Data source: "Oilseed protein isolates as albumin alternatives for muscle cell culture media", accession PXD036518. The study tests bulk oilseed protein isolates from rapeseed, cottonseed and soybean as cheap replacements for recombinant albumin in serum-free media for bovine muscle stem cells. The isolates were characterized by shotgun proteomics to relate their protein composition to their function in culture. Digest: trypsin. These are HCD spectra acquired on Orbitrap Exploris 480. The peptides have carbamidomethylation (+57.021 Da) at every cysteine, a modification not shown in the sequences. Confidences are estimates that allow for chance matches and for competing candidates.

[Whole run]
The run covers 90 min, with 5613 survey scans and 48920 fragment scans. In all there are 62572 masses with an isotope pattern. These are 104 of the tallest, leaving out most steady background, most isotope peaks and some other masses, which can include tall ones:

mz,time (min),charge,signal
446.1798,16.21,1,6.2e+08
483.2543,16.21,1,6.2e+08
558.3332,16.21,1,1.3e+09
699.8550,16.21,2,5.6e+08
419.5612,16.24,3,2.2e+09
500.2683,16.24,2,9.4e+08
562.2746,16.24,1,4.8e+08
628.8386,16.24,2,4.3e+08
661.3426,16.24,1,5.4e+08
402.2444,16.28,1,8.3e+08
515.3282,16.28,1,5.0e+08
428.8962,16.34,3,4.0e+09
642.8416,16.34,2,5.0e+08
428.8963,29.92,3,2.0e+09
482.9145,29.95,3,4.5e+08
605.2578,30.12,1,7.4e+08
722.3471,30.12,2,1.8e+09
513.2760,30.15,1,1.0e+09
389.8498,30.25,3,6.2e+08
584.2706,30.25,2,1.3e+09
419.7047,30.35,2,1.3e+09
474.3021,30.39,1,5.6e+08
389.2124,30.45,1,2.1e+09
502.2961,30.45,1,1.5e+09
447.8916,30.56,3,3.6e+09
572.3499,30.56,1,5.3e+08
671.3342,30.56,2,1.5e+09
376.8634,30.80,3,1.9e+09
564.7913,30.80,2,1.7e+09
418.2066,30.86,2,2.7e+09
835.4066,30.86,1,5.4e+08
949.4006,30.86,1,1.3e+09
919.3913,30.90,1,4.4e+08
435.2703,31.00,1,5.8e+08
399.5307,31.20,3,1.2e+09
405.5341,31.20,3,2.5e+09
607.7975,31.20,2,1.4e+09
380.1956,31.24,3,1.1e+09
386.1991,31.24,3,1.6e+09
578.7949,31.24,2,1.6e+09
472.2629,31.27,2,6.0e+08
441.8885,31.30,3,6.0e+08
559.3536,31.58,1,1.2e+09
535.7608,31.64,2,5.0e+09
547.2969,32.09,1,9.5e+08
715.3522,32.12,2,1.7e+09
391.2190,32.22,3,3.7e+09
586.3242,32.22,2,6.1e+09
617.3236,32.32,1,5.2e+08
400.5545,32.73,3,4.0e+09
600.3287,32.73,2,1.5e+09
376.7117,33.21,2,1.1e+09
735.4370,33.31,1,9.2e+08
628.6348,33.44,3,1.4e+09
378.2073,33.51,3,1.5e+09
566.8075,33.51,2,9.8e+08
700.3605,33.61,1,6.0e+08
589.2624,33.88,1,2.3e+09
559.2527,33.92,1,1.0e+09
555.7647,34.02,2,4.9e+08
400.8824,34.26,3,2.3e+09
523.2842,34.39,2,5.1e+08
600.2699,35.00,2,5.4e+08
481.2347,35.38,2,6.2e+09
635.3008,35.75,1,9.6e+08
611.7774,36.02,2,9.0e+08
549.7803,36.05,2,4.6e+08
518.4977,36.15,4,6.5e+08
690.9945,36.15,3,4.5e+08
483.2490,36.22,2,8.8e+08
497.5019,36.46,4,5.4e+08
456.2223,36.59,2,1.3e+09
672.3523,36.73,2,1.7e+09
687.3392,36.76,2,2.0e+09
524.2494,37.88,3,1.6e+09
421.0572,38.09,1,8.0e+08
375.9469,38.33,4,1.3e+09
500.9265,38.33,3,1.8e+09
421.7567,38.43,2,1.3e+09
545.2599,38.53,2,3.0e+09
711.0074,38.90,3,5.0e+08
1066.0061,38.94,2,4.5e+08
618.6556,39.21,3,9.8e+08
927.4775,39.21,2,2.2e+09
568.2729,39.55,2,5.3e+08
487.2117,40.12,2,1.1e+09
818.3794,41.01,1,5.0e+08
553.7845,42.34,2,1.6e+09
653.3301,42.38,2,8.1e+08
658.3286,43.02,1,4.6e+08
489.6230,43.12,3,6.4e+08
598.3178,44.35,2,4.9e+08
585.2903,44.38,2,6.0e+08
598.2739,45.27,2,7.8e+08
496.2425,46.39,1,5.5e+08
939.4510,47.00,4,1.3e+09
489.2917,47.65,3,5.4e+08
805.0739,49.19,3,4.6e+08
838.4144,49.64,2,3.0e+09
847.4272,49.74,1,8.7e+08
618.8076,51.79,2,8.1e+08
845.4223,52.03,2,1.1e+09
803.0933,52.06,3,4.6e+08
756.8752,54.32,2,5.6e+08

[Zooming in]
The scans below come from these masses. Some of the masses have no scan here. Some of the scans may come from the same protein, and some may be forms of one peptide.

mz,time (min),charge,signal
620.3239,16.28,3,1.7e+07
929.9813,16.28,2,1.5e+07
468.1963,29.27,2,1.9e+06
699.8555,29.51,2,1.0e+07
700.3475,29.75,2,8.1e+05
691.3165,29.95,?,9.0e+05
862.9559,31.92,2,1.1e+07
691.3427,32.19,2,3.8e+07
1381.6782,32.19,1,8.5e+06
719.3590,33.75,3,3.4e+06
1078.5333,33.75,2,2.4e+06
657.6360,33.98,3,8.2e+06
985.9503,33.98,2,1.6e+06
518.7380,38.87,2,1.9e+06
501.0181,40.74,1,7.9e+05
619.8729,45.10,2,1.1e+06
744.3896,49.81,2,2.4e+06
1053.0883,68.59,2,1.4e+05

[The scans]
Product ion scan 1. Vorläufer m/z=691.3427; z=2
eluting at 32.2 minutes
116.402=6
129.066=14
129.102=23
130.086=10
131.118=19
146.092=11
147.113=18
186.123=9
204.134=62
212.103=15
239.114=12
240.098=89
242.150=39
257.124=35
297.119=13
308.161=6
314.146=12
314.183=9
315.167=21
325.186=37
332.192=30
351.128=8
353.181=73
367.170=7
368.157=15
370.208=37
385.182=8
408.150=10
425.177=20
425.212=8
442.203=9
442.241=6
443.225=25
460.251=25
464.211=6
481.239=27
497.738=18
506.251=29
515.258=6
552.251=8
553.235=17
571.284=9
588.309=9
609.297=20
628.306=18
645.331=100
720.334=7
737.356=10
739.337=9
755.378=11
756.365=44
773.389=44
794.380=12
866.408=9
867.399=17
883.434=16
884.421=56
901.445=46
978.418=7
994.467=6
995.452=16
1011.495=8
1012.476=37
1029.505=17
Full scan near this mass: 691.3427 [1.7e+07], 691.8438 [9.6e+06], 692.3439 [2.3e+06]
Best hit: (pyro)-QQIQQQGQQQGK (very strong)
From: Napin-2 (P01090) (or a close relative)
Ions assigned: 129.102 is y_1-H2O; 130.086 is y_1-NH3; 147.113 is y_1; 186.123 is y_2-H2O; 204.134 is y_2; 212.103 is a_2; 240.098 is b_2; 242.150 is internal-QI; 257.124 is internal-QQ; 314.146 is internal-QQG; 314.183 is y_3-H2O; 315.167 is y_3-NH3; 325.186 is a_3; 332.192 is y_3; 353.181 is b_3; 370.208 is internal-QIQ; 385.182 is internal-QQQ; 442.203 is internal-QQQG; 442.241 is y_4-H2O; 443.225 is y_4-NH3; 460.251 is y_4; 464.211 is b_4-NH3; 481.239 is b_4; 515.258 is y_9++; 571.284 is y_5-NH3; 588.309 is y_5; 609.297 is b_5; 628.306 is y_6-NH3; 645.331 is y_6; 720.334 is b_6-NH3; 737.356 is b_6; 756.365 is y_7-NH3; 773.389 is y_7; 794.380 is b_7; 884.421 is y_8-NH3; 901.445 is y_8; 1012.476 is y_9-NH3; 1029.505 is y_9

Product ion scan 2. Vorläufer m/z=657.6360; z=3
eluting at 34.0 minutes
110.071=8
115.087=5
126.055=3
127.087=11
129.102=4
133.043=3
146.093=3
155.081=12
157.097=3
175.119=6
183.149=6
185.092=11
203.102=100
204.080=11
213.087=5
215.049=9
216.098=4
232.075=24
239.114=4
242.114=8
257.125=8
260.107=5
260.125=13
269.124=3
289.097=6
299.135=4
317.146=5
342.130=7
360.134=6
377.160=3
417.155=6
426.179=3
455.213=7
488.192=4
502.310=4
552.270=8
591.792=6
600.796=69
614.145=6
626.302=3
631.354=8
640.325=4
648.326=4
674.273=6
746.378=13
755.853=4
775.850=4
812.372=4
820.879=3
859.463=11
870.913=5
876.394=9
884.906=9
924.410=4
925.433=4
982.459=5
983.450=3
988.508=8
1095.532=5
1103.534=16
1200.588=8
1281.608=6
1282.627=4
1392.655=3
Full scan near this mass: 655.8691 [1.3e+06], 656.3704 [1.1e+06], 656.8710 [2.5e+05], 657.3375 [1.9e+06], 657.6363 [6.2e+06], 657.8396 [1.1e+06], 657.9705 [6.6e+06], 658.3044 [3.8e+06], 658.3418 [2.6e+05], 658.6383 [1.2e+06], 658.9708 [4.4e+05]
Best hit: ACQQWLHKQAMQSGGGPS (very strong)
From: Napin-2 (P01090)
Ions assigned: 110.071 is Imm-H; 127.087 is internal-GP-CO; 133.043 is Imm-C(cam); 155.081 is internal-GP; 185.092 is y_2-H2O; 203.102 is y_2; 204.080 is a_2; 216.098 is internal-QS; 232.075 is b_2; 242.114 is y_3-H2O; 257.125 is internal-QQ; 260.107 is internal-MQ; 260.125 is y_3; 269.124 is internal-GGGP; 289.097 is internal-CQ; 299.135 is y_4-H2O; 317.146 is y_4; 342.130 is b_3-H2O; 360.134 is b_3; 417.155 is internal-CQQ; 488.192 is b_4; 626.302 is b_10++; 640.325 is y_13-H2O++; 674.273 is b_5; 755.853 is b_12++; 876.394 is b_16-NH3++; 884.906 is b_16++; 924.410 is b_7

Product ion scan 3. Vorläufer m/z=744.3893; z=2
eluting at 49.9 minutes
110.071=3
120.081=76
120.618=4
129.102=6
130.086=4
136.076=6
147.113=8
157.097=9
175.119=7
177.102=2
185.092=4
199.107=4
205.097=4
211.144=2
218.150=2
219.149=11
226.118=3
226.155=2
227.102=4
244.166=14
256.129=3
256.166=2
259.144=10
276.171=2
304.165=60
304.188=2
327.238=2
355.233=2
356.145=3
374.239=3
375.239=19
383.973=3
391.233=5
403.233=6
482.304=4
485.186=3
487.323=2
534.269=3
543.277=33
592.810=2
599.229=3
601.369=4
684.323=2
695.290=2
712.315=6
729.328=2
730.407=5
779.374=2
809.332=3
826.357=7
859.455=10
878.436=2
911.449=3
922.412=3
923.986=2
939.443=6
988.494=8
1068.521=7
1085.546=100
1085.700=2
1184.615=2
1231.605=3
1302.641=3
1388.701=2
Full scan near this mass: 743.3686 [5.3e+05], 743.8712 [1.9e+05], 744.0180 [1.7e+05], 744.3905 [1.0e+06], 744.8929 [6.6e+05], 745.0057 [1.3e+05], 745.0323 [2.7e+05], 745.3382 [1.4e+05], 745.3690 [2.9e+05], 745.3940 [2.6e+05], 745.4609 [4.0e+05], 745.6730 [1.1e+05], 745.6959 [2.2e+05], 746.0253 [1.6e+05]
Best hit: VGFVPEEENLNIK (very strong)
From: Uncharacterized protein (HID58_073154, A0ABQ7Z6F8)
Ions assigned: 120.081 is Imm-F; 129.102 is a_2; 130.086 is y_1-NH3; 147.113 is y_1; 157.097 is b_2; 177.102 is internal-GF-CO; 199.107 is internal-PE-CO; 205.097 is internal-GF; 227.102 is internal-PE; 276.171 is a_3; 304.165 is b_3; 356.145 is internal-PEE; 374.239 is y_3; 375.239 is a_4; 403.233 is b_4; 485.186 is internal-PEEE; 487.323 is y_4; 534.269 is y_9-H2O++; 543.277 is y_9++; 592.810 is y_10++; 599.229 is internal-PEEEN; 601.369 is y_5; 712.315 is internal-PEEENL; 730.407 is y_6; 859.455 is y_7; 988.494 is y_8; 1068.521 is y_9-NH3; 1085.546 is y_9; 1184.615 is y_10; 1388.701 is y_12

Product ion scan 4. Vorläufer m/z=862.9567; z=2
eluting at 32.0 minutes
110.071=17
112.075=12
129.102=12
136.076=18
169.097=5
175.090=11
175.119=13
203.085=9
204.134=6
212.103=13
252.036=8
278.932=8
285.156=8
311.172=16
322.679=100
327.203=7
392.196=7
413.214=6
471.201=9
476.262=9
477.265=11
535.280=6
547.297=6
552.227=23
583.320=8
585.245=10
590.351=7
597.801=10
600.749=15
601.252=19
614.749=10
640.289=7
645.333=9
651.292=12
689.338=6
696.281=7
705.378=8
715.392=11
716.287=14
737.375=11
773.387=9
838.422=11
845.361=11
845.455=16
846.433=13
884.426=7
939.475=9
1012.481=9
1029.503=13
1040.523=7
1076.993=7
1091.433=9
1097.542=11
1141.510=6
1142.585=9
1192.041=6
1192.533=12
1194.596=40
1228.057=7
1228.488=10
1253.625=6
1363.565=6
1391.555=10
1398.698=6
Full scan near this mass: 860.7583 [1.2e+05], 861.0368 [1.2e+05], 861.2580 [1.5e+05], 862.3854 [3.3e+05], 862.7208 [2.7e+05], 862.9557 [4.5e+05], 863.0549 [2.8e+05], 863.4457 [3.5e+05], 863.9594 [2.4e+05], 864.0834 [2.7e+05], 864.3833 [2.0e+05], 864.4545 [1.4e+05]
Best hit: AVK(fo)QQIQQQGQQQGK (weak)
From: Napin-2 (P01090) (or a close relative), if the peptide is right
Ions assigned: 129.102 is y_1-H2O; 204.134 is y_2; 327.203 is b_3; 583.320 is b_5; 645.333 is y_6; 773.387 is y_7; 884.426 is y_8-NH3; 1012.481 is y_9-NH3; 1029.503 is y_9; 1142.585 is y_10; 1253.625 is y_11-NH3; 1398.698 is y_12

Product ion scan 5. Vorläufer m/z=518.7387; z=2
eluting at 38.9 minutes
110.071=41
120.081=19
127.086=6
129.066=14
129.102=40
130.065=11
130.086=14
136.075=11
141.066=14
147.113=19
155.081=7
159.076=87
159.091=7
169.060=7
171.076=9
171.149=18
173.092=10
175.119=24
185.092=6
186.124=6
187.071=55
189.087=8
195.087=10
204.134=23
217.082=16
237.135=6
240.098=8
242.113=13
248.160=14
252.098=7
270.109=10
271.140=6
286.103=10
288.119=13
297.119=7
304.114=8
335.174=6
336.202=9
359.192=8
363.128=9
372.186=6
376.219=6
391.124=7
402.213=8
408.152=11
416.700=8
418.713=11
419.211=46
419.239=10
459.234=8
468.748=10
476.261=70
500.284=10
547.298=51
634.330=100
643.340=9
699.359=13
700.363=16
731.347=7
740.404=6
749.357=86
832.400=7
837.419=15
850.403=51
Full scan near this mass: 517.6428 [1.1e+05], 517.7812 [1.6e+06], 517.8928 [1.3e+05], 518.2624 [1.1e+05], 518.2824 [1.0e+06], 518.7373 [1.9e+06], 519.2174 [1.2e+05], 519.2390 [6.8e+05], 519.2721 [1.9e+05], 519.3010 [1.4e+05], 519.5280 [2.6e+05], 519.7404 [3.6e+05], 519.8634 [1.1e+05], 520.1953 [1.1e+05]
Best hit: DATDSAGPFR (very strong)
From: Napin-2 (P01090)
Ions assigned: 120.081 is Imm-F; 127.086 is internal-GP-CO; 129.066 is internal-AG; 155.081 is internal-GP; 159.076 is a_2; 169.060 is b_2-H2O; 173.092 is internal-AT; 175.119 is y_1; 187.071 is b_2; 189.087 is internal-TD-CO; 217.082 is internal-TD; 270.109 is b_3-H2O; 286.103 is internal-TDS-H2O; 288.119 is b_3; 304.114 is internal-TDS; 402.213 is y_3-NH3; 416.700 is y_8-H2O++; 419.239 is y_3; 459.234 is y_4-NH3; 476.261 is y_4; 547.298 is y_5; 634.330 is y_6; 731.347 is y_7-H2O; 749.357 is y_7; 832.400 is y_8-H2O; 850.403 is y_8

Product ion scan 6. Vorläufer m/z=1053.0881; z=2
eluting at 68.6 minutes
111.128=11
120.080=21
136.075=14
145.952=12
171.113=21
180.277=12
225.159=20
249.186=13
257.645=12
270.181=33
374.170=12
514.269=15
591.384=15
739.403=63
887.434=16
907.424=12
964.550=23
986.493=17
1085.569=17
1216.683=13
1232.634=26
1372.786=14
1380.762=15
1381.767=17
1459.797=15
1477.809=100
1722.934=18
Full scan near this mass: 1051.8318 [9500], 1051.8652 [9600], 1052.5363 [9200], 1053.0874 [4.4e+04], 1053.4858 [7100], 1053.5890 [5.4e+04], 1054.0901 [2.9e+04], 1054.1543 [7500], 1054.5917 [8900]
Best hit: GLVLGSTPPFATPFEVVFVK (strong)
From: Uncharacterized protein (HID58_073154, A0ABQ7Z6F8)
Ions assigned: 120.080 is Imm-F; 171.113 is b_2; 270.181 is b_3; 374.170 is internal-PFE; 514.269 is internal-PPFAT; 591.384 is y_5; 739.403 is y_13++; 964.550 is y_8; 1380.762 is y_12; 1381.767 is y_12 isotope; 1459.797 is y_13-H2O; 1477.809 is y_13

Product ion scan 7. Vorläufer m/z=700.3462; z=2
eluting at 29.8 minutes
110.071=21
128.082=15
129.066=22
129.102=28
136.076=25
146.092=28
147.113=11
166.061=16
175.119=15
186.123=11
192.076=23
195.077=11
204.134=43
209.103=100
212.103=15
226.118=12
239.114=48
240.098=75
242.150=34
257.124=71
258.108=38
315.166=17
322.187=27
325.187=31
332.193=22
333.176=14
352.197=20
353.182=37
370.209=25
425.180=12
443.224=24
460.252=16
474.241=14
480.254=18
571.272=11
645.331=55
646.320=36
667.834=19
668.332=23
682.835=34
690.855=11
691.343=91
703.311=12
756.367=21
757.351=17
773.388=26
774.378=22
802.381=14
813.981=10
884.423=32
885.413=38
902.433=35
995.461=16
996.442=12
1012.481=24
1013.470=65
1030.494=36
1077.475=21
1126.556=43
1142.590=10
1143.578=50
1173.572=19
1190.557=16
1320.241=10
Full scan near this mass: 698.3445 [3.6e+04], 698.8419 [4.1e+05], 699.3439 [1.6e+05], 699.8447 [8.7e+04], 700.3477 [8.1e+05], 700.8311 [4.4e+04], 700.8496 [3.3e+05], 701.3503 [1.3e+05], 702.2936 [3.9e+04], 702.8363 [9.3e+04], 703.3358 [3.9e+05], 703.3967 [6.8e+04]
Compared with scan 1, the neutral mass is about 18.01 Da heavier. Shared peaks include scan 1's y_1, y_2, y_3 and y_4.
Best hit: QQIQQQGQ(deam)QQGK (moderate); or QQIQQQ(deam)GQQQGK (very weak); or QQIQQ(deam)QGQQQGK (very weak)
These differ only in where the modification sits.
From: Napin-2 (P01090) (or a close relative)
Ions assigned (first sequence): 129.102 is y_1-H2O; 147.113 is y_1; 186.123 is y_2-H2O; 204.134 is y_2; 239.114 is b_2-H2O; 240.098 is b_2-NH3; 242.150 is internal-QI; 257.124 is b_2; 258.108 is internal-Q(deam)Q; 315.166 is y_3-NH3; 332.193 is y_3; 352.197 is b_3-H2O; 353.182 is b_3-NH3; 370.209 is b_3; 443.224 is y_4-NH3; 460.252 is y_4; 480.254 is b_4-H2O; 646.320 is y_6; 691.343 is precursor-H2O++; 757.351 is y_7-NH3; 774.378 is y_7; 885.413 is y_8-NH3; 902.433 is y_8; 1013.470 is y_9-NH3; 1030.494 is y_9; 1126.556 is y_10-NH3; 1143.578 is y_10

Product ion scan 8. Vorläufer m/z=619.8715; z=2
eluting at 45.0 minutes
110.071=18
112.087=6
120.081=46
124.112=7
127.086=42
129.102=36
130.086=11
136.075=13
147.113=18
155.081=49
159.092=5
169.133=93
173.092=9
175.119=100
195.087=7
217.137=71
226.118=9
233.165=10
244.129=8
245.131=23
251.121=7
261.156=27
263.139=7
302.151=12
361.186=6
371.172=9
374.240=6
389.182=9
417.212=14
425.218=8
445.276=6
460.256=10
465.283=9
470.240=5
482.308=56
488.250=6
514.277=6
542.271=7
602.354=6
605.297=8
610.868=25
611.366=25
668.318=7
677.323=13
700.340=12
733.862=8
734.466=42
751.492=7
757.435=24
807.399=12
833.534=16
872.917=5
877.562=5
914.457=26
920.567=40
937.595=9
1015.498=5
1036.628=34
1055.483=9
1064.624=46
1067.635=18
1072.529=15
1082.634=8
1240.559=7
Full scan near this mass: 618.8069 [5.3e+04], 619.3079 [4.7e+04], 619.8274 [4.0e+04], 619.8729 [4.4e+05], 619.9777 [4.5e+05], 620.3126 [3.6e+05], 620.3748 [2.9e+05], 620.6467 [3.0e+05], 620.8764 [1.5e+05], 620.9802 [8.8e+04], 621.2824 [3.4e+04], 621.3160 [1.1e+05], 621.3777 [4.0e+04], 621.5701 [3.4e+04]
Best hit: unidentified

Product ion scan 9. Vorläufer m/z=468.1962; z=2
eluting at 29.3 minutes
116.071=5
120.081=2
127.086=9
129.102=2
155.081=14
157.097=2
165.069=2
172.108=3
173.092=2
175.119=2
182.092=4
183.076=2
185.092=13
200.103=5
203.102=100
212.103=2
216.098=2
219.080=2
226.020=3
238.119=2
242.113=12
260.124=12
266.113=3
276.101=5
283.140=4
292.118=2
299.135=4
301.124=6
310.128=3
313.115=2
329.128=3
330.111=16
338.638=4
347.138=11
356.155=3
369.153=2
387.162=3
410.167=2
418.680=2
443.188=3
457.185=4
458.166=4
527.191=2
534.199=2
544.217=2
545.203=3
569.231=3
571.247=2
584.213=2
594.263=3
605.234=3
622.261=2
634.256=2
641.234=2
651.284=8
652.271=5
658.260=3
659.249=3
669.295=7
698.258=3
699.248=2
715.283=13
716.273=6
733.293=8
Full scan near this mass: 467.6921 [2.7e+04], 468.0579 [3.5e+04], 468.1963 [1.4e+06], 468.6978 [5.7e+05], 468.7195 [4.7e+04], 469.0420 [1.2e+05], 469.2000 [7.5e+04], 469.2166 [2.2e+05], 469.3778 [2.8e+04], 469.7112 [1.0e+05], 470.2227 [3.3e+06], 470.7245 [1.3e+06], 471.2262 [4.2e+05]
Best hit: QAM(ox)QSGGGPS (moderate)
From: Napin-2 (P01090), if the peptide is right
Ions assigned: 127.086 is internal-GP-CO; 155.081 is internal-GP; 172.108 is a_2; 182.092 is b_2-H2O; 183.076 is b_2-NH3; 185.092 is y_2-H2O; 200.103 is b_2; 203.102 is y_2; 212.103 is internal-GGP; 216.098 is internal-QS; 219.080 is internal-AM(ox); 242.113 is y_3-H2O; 260.124 is y_3; 276.101 is internal-M(ox)Q; 283.140 is b_3-CH4SO; 299.135 is y_4-H2O; 329.128 is b_3-H2O; 330.111 is b_3-NH3; 347.138 is b_3; 356.155 is y_5-H2O; 443.188 is y_6-H2O; 457.185 is b_4-H2O; 458.166 is b_4-NH3; 544.217 is b_5-H2O; 545.203 is b_5-NH3; 571.247 is y_7-H2O; 658.260 is b_7-H2O; 659.249 is b_7-NH3; 669.295 is b_8-CH4SO; 715.283 is b_8-H2O; 733.293 is b_8

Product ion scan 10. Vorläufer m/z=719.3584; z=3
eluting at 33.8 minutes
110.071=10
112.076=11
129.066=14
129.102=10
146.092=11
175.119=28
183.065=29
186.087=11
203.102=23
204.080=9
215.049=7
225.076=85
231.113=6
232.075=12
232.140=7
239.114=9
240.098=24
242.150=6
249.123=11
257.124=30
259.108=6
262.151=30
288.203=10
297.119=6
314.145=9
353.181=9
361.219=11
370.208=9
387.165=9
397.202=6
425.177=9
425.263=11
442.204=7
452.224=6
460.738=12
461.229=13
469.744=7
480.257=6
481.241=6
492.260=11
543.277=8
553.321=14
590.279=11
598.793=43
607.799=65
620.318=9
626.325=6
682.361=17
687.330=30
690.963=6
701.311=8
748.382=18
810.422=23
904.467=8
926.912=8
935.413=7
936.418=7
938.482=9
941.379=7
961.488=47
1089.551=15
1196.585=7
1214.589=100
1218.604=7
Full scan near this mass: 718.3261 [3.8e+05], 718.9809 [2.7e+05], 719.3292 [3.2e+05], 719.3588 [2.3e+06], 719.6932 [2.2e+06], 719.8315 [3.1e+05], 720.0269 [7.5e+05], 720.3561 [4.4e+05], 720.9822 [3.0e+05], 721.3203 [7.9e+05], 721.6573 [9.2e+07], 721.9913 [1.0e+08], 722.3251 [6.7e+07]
Best hit: QQIQQQGQQQGK(fo)QQMVSR (strong)
From: Napin-2 (P01090)
Ions assigned: 175.119 is y_1; 239.114 is b_2-H2O; 240.098 is b_2-NH3; 257.124 is b_2; 262.151 is y_2; 314.145 is internal-QQG; 353.181 is b_3-NH3; 361.219 is y_3; 370.208 is b_3; 442.204 is internal-QQQG; 480.257 is b_4-H2O; 492.260 is y_4; 620.318 is y_5; 626.325 is b_5; 748.382 is y_6; 904.467 is y_7; 961.488 is y_8; 1089.551 is y_9

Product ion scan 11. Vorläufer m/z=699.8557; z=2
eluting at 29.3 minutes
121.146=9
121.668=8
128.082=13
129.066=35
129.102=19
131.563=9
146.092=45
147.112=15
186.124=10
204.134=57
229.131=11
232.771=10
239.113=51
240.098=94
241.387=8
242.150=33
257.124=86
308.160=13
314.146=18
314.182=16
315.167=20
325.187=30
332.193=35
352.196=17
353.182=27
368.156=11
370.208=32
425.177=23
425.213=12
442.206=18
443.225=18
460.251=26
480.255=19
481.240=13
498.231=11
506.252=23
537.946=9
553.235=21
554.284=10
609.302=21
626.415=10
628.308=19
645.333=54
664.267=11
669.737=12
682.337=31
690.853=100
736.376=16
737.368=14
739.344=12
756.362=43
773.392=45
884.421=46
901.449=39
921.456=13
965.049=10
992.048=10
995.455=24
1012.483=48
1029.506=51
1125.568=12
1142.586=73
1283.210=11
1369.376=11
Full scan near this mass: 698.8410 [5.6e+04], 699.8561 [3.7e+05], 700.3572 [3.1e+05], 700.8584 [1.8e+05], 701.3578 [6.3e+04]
Against scan 1, the neutral mass is about 17.03 Da heavier. Shared peaks include that scan's y_1, y_2, y_3, y_4, y_6, y_7, y_8 and y_9. Moved by the same mass: scan 1's b_2 to 257.124, b_3 to 370.208.
Best hit: QQIQQQGQQQGK (very strong)
From: Napin-2 (P01090) (or a close relative)
Ions assigned: 129.102 is y_1-H2O; 147.112 is y_1; 186.124 is y_2-H2O; 204.134 is y_2; 229.131 is a_2; 239.113 is b_2-H2O; 240.098 is b_2-NH3; 242.150 is internal-QI; 257.124 is b_2; 314.146 is internal-QQG; 314.182 is y_3-H2O; 315.167 is y_3-NH3; 332.193 is y_3; 352.196 is b_3-H2O; 353.182 is b_3-NH3; 370.208 is b_3; 442.206 is internal-QQQG; 443.225 is y_4-NH3; 460.251 is y_4; 480.255 is b_4-H2O; 481.240 is b_4-NH3; 609.302 is b_5-NH3; 628.308 is y_6-NH3; 645.333 is y_6; 690.853 is precursor-H2O++; 736.376 is b_6-H2O; 756.362 is y_7-NH3; 773.392 is y_7; 884.421 is y_8-NH3; 901.449 is y_8; 921.456 is b_8-H2O; 1012.483 is y_9-NH3; 1029.506 is y_9; 1125.568 is y_10-NH3; 1142.586 is y_10

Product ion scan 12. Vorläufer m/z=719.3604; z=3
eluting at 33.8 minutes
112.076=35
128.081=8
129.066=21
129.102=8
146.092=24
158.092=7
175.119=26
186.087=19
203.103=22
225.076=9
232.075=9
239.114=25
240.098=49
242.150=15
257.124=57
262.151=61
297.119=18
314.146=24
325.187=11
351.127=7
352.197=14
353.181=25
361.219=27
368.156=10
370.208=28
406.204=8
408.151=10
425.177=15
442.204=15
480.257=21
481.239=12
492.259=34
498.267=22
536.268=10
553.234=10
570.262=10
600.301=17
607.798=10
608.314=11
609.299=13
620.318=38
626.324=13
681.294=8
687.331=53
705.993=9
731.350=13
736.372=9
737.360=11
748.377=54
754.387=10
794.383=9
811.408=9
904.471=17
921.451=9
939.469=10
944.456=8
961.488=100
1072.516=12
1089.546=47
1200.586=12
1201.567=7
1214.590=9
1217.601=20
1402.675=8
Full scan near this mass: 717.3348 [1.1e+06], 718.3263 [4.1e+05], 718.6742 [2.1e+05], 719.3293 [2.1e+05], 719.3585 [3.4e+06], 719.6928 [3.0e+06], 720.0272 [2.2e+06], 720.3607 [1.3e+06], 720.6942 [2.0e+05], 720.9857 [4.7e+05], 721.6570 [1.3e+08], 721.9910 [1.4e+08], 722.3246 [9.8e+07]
The same precursor as scan 10 and at about the same time. Shared peaks include scan 10's y_2, y_3, y_4, y_5, y_6, y_7, y_8 and y_9.
Best hit: QQIQQQGQQQGK(fo)QQMVSR (strong)
From: Napin-2 (P01090)
Ions assigned: 158.092 is y_1-NH3; 175.119 is y_1; 186.087 is internal-QG; 239.114 is b_2-H2O; 240.098 is b_2-NH3; 242.150 is internal-QI; 257.124 is b_2; 262.151 is y_2; 314.146 is internal-QQG; 352.197 is b_3-H2O; 353.181 is b_3-NH3; 361.219 is y_3; 370.208 is b_3; 442.204 is internal-QQQG; 480.257 is b_4-H2O; 492.259 is y_4; 498.267 is b_4; 536.268 is y_9-H2O++; 600.301 is y_10-H2O++; 608.314 is b_5-H2O; 620.318 is y_5; 626.324 is b_5; 731.350 is y_6-NH3; 736.372 is b_6-H2O; 737.360 is b_6-NH3; 748.377 is y_6; 754.387 is b_6; 794.383 is b_7-NH3; 811.408 is b_7; 904.471 is y_7; 921.451 is b_8-H2O; 939.469 is b_8; 944.456 is y_8-NH3; 961.488 is y_8; 1072.516 is y_9-NH3; 1089.546 is y_9; 1200.586 is y_10-NH3; 1217.601 is y_10; 1402.675 is y_12

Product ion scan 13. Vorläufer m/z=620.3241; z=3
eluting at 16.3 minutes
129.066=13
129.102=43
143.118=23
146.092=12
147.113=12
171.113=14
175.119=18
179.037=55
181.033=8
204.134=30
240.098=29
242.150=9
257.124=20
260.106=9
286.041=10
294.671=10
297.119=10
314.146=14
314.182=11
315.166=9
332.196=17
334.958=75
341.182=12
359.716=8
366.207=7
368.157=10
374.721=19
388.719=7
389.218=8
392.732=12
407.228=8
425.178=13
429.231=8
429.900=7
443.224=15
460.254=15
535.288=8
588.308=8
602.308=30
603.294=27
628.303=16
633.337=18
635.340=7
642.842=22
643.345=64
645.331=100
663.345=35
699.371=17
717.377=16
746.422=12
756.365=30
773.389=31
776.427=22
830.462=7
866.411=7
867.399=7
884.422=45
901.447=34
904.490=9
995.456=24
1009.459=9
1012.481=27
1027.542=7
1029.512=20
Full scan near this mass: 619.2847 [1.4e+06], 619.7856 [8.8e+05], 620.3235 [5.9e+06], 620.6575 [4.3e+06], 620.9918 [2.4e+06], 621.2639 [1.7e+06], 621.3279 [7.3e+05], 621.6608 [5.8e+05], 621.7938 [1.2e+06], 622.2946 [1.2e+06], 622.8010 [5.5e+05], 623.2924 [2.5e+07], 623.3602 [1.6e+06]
Relative to scan 11, this peptide measures about 460.25 Da heavier. The peaks in common include scan 11's y_1, y_2, y_3, y_4, y_6, y_7, y_8 and y_9. Shifted by that mass: scan 11's b_2 to 717.377 (b_5 here), b_3 to 830.462 (b_6 here).
Best hit: AVK(hex)QQIQQQGQQQGK (strong)
From: Napin-2 (P01090) (or a close relative)
Ions assigned: 129.102 is y_1-H2O; 143.118 is a_2; 147.113 is y_1; 171.113 is b_2; 204.134 is y_2; 314.146 is internal-QQG; 314.182 is y_3-H2O; 315.166 is y_3-NH3; 332.196 is y_3; 443.224 is y_4-NH3; 460.254 is y_4; 588.308 is y_5; 628.303 is y_6-NH3; 645.331 is y_6; 699.371 is b_5-H2O; 717.377 is b_5; 756.365 is y_7-NH3; 773.389 is y_7; 830.462 is b_6; 884.422 is y_8-NH3; 901.447 is y_8; 1012.481 is y_9-NH3; 1029.512 is y_9

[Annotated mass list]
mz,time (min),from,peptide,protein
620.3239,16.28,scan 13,AVK(hex)QQIQQQGQQQGK,Napin-2 (P01090) (or a close relative)
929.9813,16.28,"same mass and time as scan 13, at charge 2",AVK(hex)QQIQQQGQQQGK,Napin-2 (P01090) (or a close relative)
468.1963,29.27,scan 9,QAM(ox)QSGGGPS (uncertain),"Napin-2 (P01090), if the peptide is right"
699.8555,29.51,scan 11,QQIQQQGQQQGK,Napin-2 (P01090) (or a close relative)
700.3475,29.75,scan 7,QQIQQQGQ(deam)QQGK (site uncertain),Napin-2 (P01090) (or a close relative)
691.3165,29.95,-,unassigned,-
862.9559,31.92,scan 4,AVK(fo)QQIQQQGQQQGK (only a guess),"Napin-2 (P01090) (or a close relative), if the peptide is right"
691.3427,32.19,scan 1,(pyro)-QQIQQQGQQQGK,Napin-2 (P01090) (or a close relative)
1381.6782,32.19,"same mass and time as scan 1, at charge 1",(pyro)-QQIQQQGQQQGK,Napin-2 (P01090) (or a close relative)
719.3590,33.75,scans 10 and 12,QQIQQQGQQQGK(fo)QQMVSR,Napin-2 (P01090)
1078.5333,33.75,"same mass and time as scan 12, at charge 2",QQIQQQGQQQGK(fo)QQMVSR,Napin-2 (P01090)
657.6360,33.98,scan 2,ACQQWLHKQAMQSGGGPS,Napin-2 (P01090)
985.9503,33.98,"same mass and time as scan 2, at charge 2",ACQQWLHKQAMQSGGGPS,Napin-2 (P01090)
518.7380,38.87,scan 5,DATDSAGPFR,Napin-2 (P01090)
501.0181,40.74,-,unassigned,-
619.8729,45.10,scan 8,unassigned,-
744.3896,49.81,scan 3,VGFVPEEENLNIK,Uncharacterized protein (A0ABQ7Z6F8)
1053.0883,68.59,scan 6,GLVLGSTPPFATPFEVVFVK,Uncharacterized protein (A0ABQ7Z6F8)

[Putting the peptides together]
- Scans 1, 2, 5, 7, 10, 11, 12 and 13: 5 peptides of Napin-2 (P01090). These scans cover residues 34-43, 59-76 and 127-147 of its 178 residues. 2 of the peptides could also come from a close relative. Scans 4 and 9 may belong here too.
- Scans 3 and 6: 2 peptides of Uncharacterized protein (HID58_073154, A0ABQ7Z6F8). These scans cover residues 397-409 and 491-510 of its 524 residues.